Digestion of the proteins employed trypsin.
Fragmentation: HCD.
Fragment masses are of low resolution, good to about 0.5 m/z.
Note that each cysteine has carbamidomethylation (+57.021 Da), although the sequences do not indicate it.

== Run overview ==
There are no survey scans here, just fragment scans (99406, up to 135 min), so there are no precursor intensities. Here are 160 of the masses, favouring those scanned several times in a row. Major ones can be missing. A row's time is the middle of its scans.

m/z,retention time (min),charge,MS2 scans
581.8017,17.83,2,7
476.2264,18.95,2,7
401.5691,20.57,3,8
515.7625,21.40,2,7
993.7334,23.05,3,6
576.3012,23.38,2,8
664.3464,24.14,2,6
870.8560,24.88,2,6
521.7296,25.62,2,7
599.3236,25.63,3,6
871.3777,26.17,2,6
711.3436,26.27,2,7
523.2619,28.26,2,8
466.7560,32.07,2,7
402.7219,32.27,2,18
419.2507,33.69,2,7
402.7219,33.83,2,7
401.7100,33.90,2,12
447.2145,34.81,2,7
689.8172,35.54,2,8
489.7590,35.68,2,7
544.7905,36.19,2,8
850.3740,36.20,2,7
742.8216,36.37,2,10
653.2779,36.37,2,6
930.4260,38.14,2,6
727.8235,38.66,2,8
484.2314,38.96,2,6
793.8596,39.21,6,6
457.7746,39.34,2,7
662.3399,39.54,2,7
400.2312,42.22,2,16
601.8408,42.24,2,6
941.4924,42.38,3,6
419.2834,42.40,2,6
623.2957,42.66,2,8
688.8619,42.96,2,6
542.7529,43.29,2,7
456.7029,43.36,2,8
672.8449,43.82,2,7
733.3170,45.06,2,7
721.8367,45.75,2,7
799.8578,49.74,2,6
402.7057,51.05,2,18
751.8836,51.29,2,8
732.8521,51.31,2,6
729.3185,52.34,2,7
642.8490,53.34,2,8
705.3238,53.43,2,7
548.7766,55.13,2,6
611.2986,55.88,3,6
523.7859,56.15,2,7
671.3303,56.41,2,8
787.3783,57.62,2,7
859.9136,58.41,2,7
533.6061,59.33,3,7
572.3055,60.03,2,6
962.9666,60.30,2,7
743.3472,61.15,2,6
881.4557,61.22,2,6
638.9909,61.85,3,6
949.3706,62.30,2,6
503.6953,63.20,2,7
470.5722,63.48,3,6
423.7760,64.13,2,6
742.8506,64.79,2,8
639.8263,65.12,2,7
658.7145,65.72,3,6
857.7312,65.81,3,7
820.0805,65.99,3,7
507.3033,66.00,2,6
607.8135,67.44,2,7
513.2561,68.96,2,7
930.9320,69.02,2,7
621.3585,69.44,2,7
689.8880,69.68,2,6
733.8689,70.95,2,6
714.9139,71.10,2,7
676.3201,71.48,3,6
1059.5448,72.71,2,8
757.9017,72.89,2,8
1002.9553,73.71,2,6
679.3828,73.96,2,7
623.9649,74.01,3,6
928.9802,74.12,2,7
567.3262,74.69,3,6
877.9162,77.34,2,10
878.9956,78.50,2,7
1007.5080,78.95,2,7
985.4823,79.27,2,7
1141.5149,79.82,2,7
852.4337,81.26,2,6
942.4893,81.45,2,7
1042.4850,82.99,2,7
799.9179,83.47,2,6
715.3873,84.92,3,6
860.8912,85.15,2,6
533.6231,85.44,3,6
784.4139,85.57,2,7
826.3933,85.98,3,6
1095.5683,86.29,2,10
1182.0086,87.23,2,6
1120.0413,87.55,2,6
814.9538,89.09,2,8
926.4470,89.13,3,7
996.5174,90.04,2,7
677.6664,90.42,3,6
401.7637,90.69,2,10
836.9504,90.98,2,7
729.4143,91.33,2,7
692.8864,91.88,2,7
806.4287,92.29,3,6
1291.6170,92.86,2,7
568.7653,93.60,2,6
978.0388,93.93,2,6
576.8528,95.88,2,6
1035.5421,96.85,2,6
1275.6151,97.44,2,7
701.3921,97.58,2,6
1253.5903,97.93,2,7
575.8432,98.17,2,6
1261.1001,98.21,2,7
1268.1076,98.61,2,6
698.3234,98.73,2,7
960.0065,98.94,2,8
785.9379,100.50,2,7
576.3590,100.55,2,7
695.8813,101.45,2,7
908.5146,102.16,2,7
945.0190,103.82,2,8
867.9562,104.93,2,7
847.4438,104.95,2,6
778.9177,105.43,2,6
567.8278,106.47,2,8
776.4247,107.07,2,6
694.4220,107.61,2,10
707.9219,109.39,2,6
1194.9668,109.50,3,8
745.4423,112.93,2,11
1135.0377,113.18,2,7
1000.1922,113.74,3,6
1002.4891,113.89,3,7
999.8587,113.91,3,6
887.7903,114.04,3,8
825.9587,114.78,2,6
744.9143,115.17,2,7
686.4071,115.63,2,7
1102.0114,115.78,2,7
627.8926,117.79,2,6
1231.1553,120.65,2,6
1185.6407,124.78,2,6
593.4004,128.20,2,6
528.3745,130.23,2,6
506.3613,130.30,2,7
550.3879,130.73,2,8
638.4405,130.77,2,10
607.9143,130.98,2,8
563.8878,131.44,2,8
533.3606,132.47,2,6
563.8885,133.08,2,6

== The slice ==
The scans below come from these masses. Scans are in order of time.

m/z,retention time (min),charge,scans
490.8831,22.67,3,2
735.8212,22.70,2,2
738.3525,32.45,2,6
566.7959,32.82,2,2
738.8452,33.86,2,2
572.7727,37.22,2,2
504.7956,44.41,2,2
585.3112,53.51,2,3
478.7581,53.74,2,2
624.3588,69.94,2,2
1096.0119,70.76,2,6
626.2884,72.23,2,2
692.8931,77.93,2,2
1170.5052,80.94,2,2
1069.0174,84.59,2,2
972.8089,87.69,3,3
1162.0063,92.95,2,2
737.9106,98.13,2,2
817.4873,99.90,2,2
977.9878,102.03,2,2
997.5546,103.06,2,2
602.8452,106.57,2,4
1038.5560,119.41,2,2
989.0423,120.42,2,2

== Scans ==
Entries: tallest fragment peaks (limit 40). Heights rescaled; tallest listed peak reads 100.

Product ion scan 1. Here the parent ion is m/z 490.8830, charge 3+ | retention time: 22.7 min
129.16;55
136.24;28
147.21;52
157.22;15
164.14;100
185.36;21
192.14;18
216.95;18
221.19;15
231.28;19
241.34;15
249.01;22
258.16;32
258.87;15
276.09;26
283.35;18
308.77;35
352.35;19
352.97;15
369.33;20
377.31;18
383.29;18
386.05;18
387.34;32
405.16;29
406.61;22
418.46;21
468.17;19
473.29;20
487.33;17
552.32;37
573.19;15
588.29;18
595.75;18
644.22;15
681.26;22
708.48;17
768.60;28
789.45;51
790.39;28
Ion assignments:
- y1, 147.21
- y2, 276.09
- y3, 405.16
- y4, 552.32
- y5, 681.26
- b3, 386.05
- b4, 487.33
- b5++, 308.77
- b6++, 352.35
- y1-H2O, 129.16
- y2-H2O, 258.16
- a5, 588.29
Peptide call: NDRTESSEFEEK - secure

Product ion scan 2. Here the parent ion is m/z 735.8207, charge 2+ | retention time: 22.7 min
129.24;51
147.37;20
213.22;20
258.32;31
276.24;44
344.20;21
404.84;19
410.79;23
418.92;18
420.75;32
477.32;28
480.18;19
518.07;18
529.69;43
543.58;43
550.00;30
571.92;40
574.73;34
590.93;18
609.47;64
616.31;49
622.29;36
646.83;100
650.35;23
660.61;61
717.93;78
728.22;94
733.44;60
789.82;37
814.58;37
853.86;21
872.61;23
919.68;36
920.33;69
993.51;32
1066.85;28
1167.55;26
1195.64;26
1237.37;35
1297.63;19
Ion assignments:
- y1, 147.37
- y2, 276.24
- y9++, 543.58
- b5, 616.31
- b8, 919.68
- b10, 1195.64
- y1-H2O, 129.24
- b2-NH3, 213.22
- a10, 1167.55
Peptide call: NDRTESSEFEEK - secure

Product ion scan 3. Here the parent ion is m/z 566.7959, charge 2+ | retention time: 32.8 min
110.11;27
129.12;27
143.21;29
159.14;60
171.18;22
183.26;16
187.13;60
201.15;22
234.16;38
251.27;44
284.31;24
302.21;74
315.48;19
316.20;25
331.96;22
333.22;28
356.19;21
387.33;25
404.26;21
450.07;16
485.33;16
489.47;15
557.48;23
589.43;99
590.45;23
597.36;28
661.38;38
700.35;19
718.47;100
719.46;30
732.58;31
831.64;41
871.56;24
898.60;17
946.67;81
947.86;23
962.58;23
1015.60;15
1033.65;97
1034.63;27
Ion assignments:
- y2, 234.16
- y3, 333.22
- y4, 404.26
- y6, 589.43
- y7, 718.47
- y8, 831.64
- y9, 946.67
- y10, 1033.65
- b2, 187.13
- b3, 302.21
- y1-H2O, 129.12
- y3-NH3, 316.20
- y7-H2O, 700.35
- y10-H2O, 1015.60
- b3-H2O, 284.31
- b6-H2O, 597.36
- a2, 159.14
- a9, 871.56
- a4 or y4-NH3, 387.33
- y6 isotope, 590.45
- y7 isotope, 719.46
- y9 isotope, 947.86
- y10 isotope, 1034.63
Peptide call: VSDLEANAVSK - secure

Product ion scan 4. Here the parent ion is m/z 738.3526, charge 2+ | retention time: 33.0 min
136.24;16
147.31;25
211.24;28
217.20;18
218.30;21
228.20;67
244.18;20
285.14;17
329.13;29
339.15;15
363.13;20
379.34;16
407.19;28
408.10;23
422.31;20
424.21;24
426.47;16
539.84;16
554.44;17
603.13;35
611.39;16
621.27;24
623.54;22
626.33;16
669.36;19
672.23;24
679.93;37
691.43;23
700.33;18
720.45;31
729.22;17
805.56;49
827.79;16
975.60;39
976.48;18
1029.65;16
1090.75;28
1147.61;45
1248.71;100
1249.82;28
Ion assignments:
- y1, 147.31
- y3, 363.13
- y6, 691.43
- y7, 805.56
- y9, 975.60
- y10, 1090.75
- y11, 1147.61
- y12, 1248.71
- b2, 228.20
- b3, 329.13
- y13-H2O++, 679.93
- b2-NH3, 211.24
- precursor-H2O++, 729.22
- y9 isotope, 976.48
- y12 isotope, 1249.82
Peptide call: VQTGDGINNDVDTK - secure

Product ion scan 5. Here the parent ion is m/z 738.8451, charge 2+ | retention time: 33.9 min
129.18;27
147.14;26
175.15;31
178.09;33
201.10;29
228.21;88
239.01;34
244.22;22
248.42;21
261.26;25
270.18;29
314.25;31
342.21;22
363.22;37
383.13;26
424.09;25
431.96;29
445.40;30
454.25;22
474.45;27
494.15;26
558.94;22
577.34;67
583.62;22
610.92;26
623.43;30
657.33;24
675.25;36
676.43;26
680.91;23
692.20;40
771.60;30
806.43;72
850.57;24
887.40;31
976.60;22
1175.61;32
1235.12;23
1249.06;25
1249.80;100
Against scan 4, the neutral mass is about 0.98 Da heavier. Recurring here: that scan's b2, y1 and y3.
Ion assignments:
- y1, 147.14
- y3, 363.22
- y5, 577.34
- y6, 692.20
- y7, 806.43
- y9, 976.60
- y12, 1249.80
- b2, 228.21
- y1-H2O, 129.18
Peptide call: VQTGDGINN(deam)DVDTK - probable

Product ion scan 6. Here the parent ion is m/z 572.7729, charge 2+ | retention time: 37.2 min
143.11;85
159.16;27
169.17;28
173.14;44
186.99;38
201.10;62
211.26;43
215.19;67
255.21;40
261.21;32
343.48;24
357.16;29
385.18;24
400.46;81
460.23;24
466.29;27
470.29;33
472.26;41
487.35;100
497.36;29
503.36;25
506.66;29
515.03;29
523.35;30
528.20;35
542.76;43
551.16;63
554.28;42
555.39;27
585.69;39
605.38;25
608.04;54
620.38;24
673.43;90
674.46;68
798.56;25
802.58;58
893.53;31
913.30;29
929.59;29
Ion assignments:
- y3, 400.46
- y4, 487.35
- y5, 673.43
- y6, 802.58
- y7++, 466.29
- b2, 143.11
- b5, 472.26
- imm(W), 159.16
Peptide call: AAAEEWSPQR - secure

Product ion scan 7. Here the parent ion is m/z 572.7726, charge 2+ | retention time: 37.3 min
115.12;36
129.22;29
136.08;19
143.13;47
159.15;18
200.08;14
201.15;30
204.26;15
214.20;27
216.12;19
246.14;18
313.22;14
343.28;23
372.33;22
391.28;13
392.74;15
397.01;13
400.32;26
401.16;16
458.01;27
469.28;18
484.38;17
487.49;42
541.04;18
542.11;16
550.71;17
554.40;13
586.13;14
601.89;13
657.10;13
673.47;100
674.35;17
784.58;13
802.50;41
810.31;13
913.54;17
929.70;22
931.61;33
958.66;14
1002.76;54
Same precursor as scan 6 and at about the same time. Shared peaks include that scan's b2, y3, y4, y5 and y6.
Ion assignments:
- y3, 400.32
- y4, 487.49
- y5, 673.47
- y6, 802.50
- y7, 931.61
- y8, 1002.76
- b2, 143.13
- b3, 214.20
- b4, 343.28
- y4-H2O, 469.28
- y7-H2O, 913.54
- a2, 115.12
- imm(W), 159.15
- y5 isotope, 674.35
Peptide call: AAAEEWSPQR - secure

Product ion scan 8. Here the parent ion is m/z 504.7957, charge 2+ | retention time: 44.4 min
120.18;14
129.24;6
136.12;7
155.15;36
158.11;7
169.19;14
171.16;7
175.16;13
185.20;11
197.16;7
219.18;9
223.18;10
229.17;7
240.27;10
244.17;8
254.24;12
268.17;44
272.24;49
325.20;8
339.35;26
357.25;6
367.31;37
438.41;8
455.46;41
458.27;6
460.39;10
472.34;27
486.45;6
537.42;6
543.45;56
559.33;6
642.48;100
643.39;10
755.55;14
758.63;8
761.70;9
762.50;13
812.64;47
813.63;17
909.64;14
Ion assignments:
- y1, 175.16
- y2, 272.24
- y4, 472.34
- y5, 543.45
- y6, 642.48
- y7, 755.55
- y8, 812.64
- y9, 909.64
- y9++, 455.46
- b2, 197.16
- b3, 254.24
- b4, 367.31
- b6, 537.42
- y1-NH3, 158.11
- a2, 169.19
- a4, 339.35
- a5, 438.41
- y6 isotope, 643.39
- y8 isotope, 813.63
Peptide call: VPGIVAAEPR - secure

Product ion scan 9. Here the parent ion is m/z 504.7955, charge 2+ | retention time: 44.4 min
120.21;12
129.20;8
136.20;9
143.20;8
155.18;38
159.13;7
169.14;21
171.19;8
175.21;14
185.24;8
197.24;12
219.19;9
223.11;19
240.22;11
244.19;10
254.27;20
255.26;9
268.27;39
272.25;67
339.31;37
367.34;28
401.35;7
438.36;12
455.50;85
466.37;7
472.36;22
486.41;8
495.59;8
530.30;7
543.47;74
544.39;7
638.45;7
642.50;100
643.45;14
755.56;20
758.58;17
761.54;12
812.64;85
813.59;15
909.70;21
Same precursor as scan 8 and at about the same time. The peaks in common include scan 8's y2, y4, y5, y6, y7, y8, y9 and y9++.
Ion assignments:
- y1, 175.21
- y2, 272.25
- y3, 401.35
- y4, 472.36
- y5, 543.47
- y6, 642.50
- y7, 755.56
- y8, 812.64
- y9, 909.70
- y9++, 455.50
- b2, 197.24
- b3, 254.27
- b4, 367.34
- b5, 466.37
- a2, 169.14
- a4, 339.31
- y5 isotope, 544.39
- y6 isotope, 643.45
- y8 isotope, 813.59
Peptide call: VPGIVAAEPR - secure

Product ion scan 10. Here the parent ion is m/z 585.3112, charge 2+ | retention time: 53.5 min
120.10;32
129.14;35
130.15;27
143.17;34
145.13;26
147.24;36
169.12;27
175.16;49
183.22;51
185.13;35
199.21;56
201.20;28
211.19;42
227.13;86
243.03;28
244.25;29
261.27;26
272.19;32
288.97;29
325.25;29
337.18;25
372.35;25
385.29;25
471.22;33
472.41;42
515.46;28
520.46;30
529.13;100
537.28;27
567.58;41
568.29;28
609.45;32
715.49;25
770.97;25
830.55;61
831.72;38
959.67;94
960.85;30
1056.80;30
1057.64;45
Ion assignments:
- y1, 175.16
- y2, 288.97
- y4, 515.46
- y6, 715.49
- y7, 830.55
- y8, 959.67
- y9, 1056.80
- y9++, 529.13
- b2, 211.19
- y3-NH3, 385.29
- a2, 183.22
- y7 isotope, 831.72
- y8 isotope, 960.85
Peptide call: LPEDEALINR - secure

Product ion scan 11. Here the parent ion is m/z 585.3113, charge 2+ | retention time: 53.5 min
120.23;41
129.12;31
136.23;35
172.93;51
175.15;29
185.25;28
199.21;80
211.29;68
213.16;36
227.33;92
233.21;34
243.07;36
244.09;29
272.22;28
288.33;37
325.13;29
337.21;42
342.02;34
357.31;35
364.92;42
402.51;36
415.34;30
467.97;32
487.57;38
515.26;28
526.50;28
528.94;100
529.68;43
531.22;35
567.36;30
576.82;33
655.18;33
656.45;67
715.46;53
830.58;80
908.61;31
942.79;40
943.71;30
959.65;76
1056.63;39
The same precursor as scan 10 and at about the same time. The peaks in common include scan 10's b2, y1, y4, y6, y7, y8, y9 and y9++.
Ion assignments:
- y1, 175.15
- y3, 402.51
- y4, 515.26
- y6, 715.46
- y7, 830.58
- y8, 959.65
- y9, 1056.63
- y9++, 528.94
- b2, 211.29
- y2-NH3, 272.22
- b5-NH3, 567.36
Peptide call: LPEDEALINR - secure

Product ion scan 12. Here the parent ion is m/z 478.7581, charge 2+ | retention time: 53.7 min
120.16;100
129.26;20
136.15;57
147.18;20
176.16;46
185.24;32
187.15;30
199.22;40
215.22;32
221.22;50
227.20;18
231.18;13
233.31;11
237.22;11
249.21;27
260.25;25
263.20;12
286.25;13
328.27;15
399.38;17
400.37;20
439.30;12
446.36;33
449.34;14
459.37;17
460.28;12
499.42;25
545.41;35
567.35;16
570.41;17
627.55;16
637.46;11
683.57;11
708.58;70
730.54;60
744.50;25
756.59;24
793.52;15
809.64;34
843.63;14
Ion assignments:
- y1, 147.18
- y2, 260.25
- y4, 446.36
- y5, 545.41
- y6, 708.58
- y7, 809.64
- b2, 249.21
- y1-H2O, 129.26
- b2-H2O, 231.18
- a2, 221.22
- imm(Y), 136.15
Peptide call: FTYVGEIK - secure

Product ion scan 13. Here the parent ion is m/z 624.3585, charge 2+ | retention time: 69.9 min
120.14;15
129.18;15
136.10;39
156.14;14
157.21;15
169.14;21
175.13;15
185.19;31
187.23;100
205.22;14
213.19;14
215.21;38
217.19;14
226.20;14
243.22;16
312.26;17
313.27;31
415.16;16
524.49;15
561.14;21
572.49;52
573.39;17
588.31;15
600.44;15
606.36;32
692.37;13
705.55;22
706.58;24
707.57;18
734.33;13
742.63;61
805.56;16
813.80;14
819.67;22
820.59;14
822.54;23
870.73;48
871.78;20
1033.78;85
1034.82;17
Ion assignments:
- y1, 175.13
- y5, 572.49
- y7, 742.63
- y8, 813.80
- y9, 870.73
- y10, 1033.78
- b2, 215.21
- y1-H2O, 157.21
- a2, 187.23
- a8, 705.55
- imm(Y), 136.10
- y5 isotope, 573.39
- y9 isotope, 871.78
- y10 isotope, 1034.82
Peptide call: TLYGAGLGIVQR - secure

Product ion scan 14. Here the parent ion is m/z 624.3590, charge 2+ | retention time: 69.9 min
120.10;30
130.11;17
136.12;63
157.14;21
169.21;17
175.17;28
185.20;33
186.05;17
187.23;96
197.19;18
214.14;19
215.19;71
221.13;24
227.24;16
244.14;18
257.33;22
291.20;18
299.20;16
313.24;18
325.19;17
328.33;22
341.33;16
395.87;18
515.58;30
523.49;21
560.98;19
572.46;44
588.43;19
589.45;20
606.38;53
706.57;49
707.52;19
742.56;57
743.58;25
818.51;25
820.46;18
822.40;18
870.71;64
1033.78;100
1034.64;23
The same precursor as scan 13 and at about the same time. Shared peaks include that scan's b2, y1, y5, y7, y9 and y10.
Ion assignments:
- y1, 175.17
- y4, 515.58
- y5, 572.46
- y7, 742.56
- y9, 870.71
- y10, 1033.78
- b2, 215.19
- y1-H2O, 157.14
- b2-H2O, 197.19
- a2, 187.23
- imm(Y), 136.12
- y7 isotope, 743.58
- y10 isotope, 1034.64
Peptide call: TLYGAGLGIVQR - secure

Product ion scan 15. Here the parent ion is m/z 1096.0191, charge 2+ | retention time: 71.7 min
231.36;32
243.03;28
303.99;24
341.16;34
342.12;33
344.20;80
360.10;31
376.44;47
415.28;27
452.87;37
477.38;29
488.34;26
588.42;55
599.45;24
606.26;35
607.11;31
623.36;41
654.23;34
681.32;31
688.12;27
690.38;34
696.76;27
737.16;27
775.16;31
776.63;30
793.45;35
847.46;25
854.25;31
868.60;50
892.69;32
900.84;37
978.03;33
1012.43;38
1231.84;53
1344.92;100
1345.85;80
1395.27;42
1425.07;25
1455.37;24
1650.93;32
Ion assignments:
- y7, 793.45
- y8, 892.69
- y12, 1344.92
- y13++, 737.16
- b3, 376.44
- b4, 477.38
- b5, 606.26
- b7, 847.46
- b5-H2O, 588.42
- y12 isotope, 1345.85
Peptide call: FVETEIQPLNQVGDQEGCK - probable

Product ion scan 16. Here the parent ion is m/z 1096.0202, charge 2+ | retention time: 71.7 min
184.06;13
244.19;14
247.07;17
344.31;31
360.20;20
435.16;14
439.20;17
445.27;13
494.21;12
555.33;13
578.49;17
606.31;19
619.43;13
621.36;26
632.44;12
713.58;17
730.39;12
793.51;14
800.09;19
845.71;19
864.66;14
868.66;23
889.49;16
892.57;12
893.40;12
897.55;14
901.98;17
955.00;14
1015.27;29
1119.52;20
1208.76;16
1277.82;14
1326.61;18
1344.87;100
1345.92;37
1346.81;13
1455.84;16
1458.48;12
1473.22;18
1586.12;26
The same precursor as scan 15 and at about the same time. Recurring here: scan 15's b5, y8 and y12.
Ion assignments:
- y5, 621.36
- y8, 892.57
- y12, 1344.87
- b2, 247.07
- b5, 606.31
- b13, 1455.84
- y12-H2O, 1326.61
- a5, 578.49
- y7 or y14++, 793.51
- y12 isotope, 1345.92
Peptide call: FVETEIQPLNQVGDQEGCK - probable

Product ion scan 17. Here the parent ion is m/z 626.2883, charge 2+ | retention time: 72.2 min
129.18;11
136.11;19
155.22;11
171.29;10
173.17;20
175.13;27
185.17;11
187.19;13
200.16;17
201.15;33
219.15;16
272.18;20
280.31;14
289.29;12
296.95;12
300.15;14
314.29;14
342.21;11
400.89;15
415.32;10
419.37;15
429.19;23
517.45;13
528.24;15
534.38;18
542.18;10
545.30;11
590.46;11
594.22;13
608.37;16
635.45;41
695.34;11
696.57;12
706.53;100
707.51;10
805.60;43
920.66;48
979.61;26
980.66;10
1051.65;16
Ion assignments:
- y1, 175.13
- y3, 419.37
- y4, 534.38
- y5, 635.45
- y6, 706.53
- y7, 805.60
- y8, 920.66
- y9, 1051.65
- b2, 201.15
- b3-H2O, 314.29
- b4-H2O, 429.19
- b5-H2O, 528.24
- a2, 173.17
- y4-NH3 or y9-H2O++, 517.45
- y6 isotope, 707.51
Peptide call: EAMDVATDMLR - secure

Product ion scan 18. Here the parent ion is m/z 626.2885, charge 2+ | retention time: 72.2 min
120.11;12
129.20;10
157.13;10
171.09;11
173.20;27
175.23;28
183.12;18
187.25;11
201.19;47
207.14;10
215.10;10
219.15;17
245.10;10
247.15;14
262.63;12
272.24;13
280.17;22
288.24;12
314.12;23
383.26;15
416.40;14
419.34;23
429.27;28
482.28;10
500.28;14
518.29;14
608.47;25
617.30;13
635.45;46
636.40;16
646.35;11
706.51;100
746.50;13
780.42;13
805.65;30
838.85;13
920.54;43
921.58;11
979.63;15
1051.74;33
The same precursor as scan 17 and at about the same time. Recurring here: that scan's b2, y1, y3, y5, y6, y7, y8 and y9.
Ion assignments:
- y1, 175.23
- y2, 288.24
- y3, 419.34
- y5, 635.45
- y6, 706.51
- y7, 805.65
- y8, 920.54
- y9, 1051.74
- b2, 201.19
- y1-H2O, 157.13
- b2-H2O, 183.12
- b3-H2O, 314.12
- b4-H2O, 429.27
- a2, 173.20
- a5, 518.29
- y5 isotope, 636.40
- y8 isotope, 921.58
Peptide call: EAMDVATDMLR - secure

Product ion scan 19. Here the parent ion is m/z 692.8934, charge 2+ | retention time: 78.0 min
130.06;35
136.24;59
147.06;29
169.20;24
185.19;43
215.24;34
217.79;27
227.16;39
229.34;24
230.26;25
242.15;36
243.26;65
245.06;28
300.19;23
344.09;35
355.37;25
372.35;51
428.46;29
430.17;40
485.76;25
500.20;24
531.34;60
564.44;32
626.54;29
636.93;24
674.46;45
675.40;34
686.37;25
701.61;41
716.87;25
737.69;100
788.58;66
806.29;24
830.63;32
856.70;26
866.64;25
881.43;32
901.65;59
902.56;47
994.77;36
Ion assignments:
- y4, 430.17
- y5, 531.34
- y7, 701.61
- y8, 788.58
- y9, 901.65
- b2, 243.26
- y2-NH3, 229.34
- y6-H2O, 626.54
- a2, 215.24
Peptide call: ELLQLSGITPSAR - secure

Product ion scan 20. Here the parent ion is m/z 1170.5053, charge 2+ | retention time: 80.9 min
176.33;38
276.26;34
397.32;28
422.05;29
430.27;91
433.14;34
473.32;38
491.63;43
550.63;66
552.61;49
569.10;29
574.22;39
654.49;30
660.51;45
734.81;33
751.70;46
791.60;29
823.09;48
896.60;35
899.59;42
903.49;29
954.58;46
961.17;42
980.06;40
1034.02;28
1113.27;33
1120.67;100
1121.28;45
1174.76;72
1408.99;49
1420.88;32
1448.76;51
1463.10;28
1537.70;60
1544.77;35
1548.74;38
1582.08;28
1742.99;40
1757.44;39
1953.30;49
Ion assignments:
- y2, 276.26
- y4, 430.27
- y13, 1537.70
- y19++, 1120.67
- a8, 903.49
- b5 or y10++, 574.22
Peptide call: VM(ox)DVIIDEFNDDEDDQPGTR picked at isotope +1 - uncertain

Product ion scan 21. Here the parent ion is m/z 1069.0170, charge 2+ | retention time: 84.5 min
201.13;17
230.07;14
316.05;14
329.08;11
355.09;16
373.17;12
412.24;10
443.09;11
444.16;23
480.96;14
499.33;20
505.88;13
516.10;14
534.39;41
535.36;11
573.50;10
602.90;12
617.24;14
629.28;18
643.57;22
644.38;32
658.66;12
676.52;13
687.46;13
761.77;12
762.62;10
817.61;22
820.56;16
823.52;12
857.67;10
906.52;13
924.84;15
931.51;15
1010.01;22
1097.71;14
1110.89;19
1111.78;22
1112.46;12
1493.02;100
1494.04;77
Ion assignments:
- y4, 534.39
- y7, 761.77
- y10, 1110.89
- y14, 1493.02
- b3, 316.05
- b5, 516.10
- b6, 573.50
- b7, 644.38
- y6-NH3, 687.46
- y4 isotope, 535.36
- y14 isotope, 1494.04
Peptide call: EDAEAGAPEGVTFTGAVPYVR picked at isotope +1 - probable

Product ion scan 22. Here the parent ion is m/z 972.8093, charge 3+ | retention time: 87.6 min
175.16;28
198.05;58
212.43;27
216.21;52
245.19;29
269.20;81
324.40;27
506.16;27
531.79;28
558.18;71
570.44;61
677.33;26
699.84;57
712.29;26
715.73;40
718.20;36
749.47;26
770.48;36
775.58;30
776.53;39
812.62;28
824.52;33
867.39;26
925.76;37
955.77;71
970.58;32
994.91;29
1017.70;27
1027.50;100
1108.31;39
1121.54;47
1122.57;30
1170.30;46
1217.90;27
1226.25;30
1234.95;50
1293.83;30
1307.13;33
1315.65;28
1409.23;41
Ion assignments:
- y1, 175.16
- y5, 570.44
- y7, 812.62
- y9, 970.58
- y10, 1027.50
- y15+++, 531.79
- y23++, 1170.30
- y25++, 1315.65
- b3, 216.21
- b3-H2O, 198.05
- b4-H2O, 269.20
- b21++ or y20-H2O++, 1017.70
Peptide call: GGTAYQTDAGFTGPHDSIIGSAIEGPLQR - probable

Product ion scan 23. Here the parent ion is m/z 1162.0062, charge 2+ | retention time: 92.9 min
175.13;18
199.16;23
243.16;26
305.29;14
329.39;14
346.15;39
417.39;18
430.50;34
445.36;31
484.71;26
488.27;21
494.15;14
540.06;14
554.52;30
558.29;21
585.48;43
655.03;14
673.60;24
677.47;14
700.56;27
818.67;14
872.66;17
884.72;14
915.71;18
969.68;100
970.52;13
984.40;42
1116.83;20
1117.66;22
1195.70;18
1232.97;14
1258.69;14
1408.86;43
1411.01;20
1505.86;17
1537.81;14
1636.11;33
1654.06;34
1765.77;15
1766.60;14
Ion assignments:
- y1, 175.13
- y4, 430.50
- y6, 673.60
- y12, 1408.86
- y13, 1537.81
- b3, 346.15
- b4, 445.36
- b8, 915.71
- a4, 417.39
- y5 or b5, 558.29
- y15 or b15, 1765.77
Peptide call: VMDVIIDEFNDDEDDQPGTR - probable

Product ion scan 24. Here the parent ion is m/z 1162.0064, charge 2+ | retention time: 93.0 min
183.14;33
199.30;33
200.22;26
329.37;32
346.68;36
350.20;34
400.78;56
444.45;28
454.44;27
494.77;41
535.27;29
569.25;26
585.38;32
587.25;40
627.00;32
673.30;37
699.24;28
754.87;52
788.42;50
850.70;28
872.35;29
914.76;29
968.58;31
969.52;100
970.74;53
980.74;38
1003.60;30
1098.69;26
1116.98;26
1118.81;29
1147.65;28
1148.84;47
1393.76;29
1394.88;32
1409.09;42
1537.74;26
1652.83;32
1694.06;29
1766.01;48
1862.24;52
Ion assignments:
- y6, 673.30
- y7, 788.42
- y10, 1147.65
- y13, 1537.74
- y14, 1652.83
- y15, 1766.01
Peptide call: VMDVIIDEFNDDEDDQPGTR - favoured

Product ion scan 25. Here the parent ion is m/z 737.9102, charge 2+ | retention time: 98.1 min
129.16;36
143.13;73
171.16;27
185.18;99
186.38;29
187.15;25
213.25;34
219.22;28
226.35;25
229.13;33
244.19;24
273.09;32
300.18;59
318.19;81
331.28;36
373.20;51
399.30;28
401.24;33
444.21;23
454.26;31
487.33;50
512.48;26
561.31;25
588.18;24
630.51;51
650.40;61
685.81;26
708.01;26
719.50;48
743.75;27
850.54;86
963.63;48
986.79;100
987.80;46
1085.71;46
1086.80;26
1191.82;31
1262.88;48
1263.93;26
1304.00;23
Ion assignments:
- y2, 244.19
- y3, 331.28
- y4, 444.21
- y6, 630.51
- y7, 743.75
- y9, 986.79
- y10, 1085.71
- y12, 1304.00
- b2, 171.16
- b3, 318.19
- y1-H2O, 129.16
- y2-H2O, 226.35
- b3-H2O, 300.18
- a2, 143.13
- y9 isotope, 987.80
- y10 isotope, 1086.80
Peptide call: GIFAVNELADLSPK picked at isotope +1 - probable

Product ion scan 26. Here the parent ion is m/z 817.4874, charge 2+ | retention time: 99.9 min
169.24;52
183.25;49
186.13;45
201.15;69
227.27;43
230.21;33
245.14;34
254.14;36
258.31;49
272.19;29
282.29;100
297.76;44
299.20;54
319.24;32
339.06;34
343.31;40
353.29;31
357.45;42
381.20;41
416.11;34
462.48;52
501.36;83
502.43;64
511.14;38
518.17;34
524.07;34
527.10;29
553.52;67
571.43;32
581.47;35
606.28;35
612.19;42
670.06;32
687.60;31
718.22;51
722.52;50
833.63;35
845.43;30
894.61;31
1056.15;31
Ion assignments:
- y4, 501.36
- y10++, 527.10
- b2, 201.15
- b6, 581.47
- b2-H2O, 183.25
Peptide call: VTPAIVAPTALVPWAK - probable

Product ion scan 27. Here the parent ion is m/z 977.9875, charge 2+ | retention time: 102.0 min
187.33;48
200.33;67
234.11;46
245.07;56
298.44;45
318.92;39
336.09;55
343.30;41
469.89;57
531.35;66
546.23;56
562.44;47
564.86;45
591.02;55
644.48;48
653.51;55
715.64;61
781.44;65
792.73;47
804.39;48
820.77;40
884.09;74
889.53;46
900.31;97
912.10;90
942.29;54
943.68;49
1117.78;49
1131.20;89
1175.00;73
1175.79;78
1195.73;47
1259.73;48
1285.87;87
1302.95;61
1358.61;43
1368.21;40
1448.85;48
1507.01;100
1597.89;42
Ion assignments:
- y7, 715.64
- y11, 1117.78
- y12, 1175.00
- y13, 1302.95
- y15, 1507.01
- y17++, 884.09
- b6, 653.51
- b7, 781.44
Peptide call: TSPYGFQGMGVDGLILGSR - probable

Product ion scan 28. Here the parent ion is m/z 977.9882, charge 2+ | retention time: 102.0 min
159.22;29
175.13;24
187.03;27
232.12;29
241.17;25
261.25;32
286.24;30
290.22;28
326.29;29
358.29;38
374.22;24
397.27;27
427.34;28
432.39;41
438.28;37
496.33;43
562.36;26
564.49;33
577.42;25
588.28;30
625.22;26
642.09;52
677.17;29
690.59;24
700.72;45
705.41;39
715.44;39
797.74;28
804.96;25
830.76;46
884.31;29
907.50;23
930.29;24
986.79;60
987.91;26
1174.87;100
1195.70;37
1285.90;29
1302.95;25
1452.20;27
The same precursor as scan 27 and at about the same time. Recurring here: scan 27's y7, y12, y13 and y17++.
Ion assignments:
- y1, 175.13
- y4, 432.39
- y7, 715.44
- y8, 830.76
- y10, 986.79
- y12, 1174.87
- y12++, 588.28
- y13, 1302.95
- y17++, 884.31
- b3, 286.24
- y13-NH3, 1285.90
- y10 isotope, 987.91
Peptide call: TSPYGFQGMGVDGLILGSR - secure

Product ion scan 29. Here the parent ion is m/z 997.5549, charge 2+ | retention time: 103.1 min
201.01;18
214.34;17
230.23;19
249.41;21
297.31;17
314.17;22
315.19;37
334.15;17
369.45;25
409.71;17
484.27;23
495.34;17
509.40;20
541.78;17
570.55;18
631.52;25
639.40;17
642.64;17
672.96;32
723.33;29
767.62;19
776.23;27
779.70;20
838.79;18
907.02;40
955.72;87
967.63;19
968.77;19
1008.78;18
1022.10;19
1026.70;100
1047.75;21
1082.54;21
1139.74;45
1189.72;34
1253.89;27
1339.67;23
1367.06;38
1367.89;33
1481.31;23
Ion assignments:
- y5, 631.52
- y9, 955.72
- y10, 1026.70
- y11, 1139.74
- y11++, 570.55
- y12, 1253.89
- y13, 1367.06
- b3, 315.19
- y10-H2O, 1008.78
- b3-H2O, 297.31
- b4-NH3, 369.45
- y13 isotope, 1367.89
Peptide call: QSVAELLNIAPGAVLNTQR - probable

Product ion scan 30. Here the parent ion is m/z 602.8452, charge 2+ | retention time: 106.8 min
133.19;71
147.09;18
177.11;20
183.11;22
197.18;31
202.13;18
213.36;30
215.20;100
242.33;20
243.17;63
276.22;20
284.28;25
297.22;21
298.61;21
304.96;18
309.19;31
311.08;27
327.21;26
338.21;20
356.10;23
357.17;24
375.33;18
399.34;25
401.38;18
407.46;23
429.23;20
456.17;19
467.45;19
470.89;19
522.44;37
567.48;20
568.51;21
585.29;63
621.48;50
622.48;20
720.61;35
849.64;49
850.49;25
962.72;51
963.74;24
Ion assignments:
- y3, 407.46
- y4, 522.44
- y5, 621.48
- y6, 720.61
- y7, 849.64
- y8, 962.72
- b2, 243.17
- y2-H2O, 242.33
- b4-H2O, 467.45
- a2, 215.20
- y5 isotope, 622.48
- y7 isotope, 850.49
- y8 isotope, 963.74
Peptide call: ELIEVVDFLK - secure

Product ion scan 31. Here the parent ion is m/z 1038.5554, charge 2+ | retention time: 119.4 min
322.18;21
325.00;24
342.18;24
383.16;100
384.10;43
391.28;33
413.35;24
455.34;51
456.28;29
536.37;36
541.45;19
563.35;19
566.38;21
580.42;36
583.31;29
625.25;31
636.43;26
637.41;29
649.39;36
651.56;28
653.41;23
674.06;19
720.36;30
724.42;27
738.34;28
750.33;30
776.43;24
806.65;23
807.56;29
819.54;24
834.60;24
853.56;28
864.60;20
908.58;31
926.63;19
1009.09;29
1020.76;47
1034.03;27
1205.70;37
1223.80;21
Ion assignments:
- y10, 853.56
- b3, 322.18
- b5, 536.37
- b6, 637.41
- b7, 738.34
- b9, 926.63
- b12, 1223.80
- b7-H2O, 720.36
- b9-H2O, 908.58
- b12-H2O, 1205.70
Peptide call: SAYLTTTMGPSIPLALGGAALA - probable

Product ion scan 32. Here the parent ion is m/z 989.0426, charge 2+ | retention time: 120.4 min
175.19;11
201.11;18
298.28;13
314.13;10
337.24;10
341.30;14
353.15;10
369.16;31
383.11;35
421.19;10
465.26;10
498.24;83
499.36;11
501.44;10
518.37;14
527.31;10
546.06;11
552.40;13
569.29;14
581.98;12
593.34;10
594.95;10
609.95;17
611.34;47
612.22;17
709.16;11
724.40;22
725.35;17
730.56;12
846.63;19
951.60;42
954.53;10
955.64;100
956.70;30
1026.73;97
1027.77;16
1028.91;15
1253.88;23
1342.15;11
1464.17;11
Relative to scan 29, the neutral mass is about 17.02 Da lighter. Recurring here: that scan's y9, y10 and y12. Shifted by that mass: scan 29's b3 to 298.28.
Ion assignments:
- y1, 175.19
- y4, 518.37
- y6, 730.56
- y9, 955.64
- y10, 1026.73
- y12, 1253.88
- b3, 298.28
- b4, 369.16
- b5, 498.24
- b6, 611.34
- b7, 724.40
- b9, 951.60
- y4-NH3, 501.44
- b6-H2O, 593.34
- a4, 341.30
- b5 isotope, 499.36
- b6 isotope, 612.22
- y9 isotope, 956.70
- y10 isotope, 1027.77
Peptide call: (pyro)-QSVAELLNIAPGAVLNTQR - secure

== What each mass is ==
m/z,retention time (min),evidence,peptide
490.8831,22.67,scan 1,NDRTESSEFEEK
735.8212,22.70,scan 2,NDRTESSEFEEK
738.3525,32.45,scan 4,VQTGDGINNDVDTK
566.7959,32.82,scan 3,VSDLEANAVSK
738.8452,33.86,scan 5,VQTGDGINN(deam)DVDTK
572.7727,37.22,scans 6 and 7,AAAEEWSPQR
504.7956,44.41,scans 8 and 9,VPGIVAAEPR
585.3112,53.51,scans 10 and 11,LPEDEALINR
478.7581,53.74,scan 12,FTYVGEIK
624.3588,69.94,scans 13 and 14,TLYGAGLGIVQR
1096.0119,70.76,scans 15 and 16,FVETEIQPLNQVGDQEGCK
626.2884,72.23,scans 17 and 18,EAMDVATDMLR
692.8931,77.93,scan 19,ELLQLSGITPSAR
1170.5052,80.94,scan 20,VM(ox)DVIIDEFNDDEDDQPGTR picked at isotope +1 (uncertain)
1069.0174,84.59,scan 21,EDAEAGAPEGVTFTGAVPYVR picked at isotope +1
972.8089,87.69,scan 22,GGTAYQTDAGFTGPHDSIIGSAIEGPLQR
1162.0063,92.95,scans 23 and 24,VMDVIIDEFNDDEDDQPGTR
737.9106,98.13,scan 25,GIFAVNELADLSPK picked at isotope +1
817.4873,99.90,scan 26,VTPAIVAPTALVPWAK
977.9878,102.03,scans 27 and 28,TSPYGFQGMGVDGLILGSR
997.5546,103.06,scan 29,QSVAELLNIAPGAVLNTQR
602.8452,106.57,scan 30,ELIEVVDFLK
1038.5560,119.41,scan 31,SAYLTTTMGPSIPLALGGAALA
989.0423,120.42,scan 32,(pyro)-QSVAELLNIAPGAVLNTQR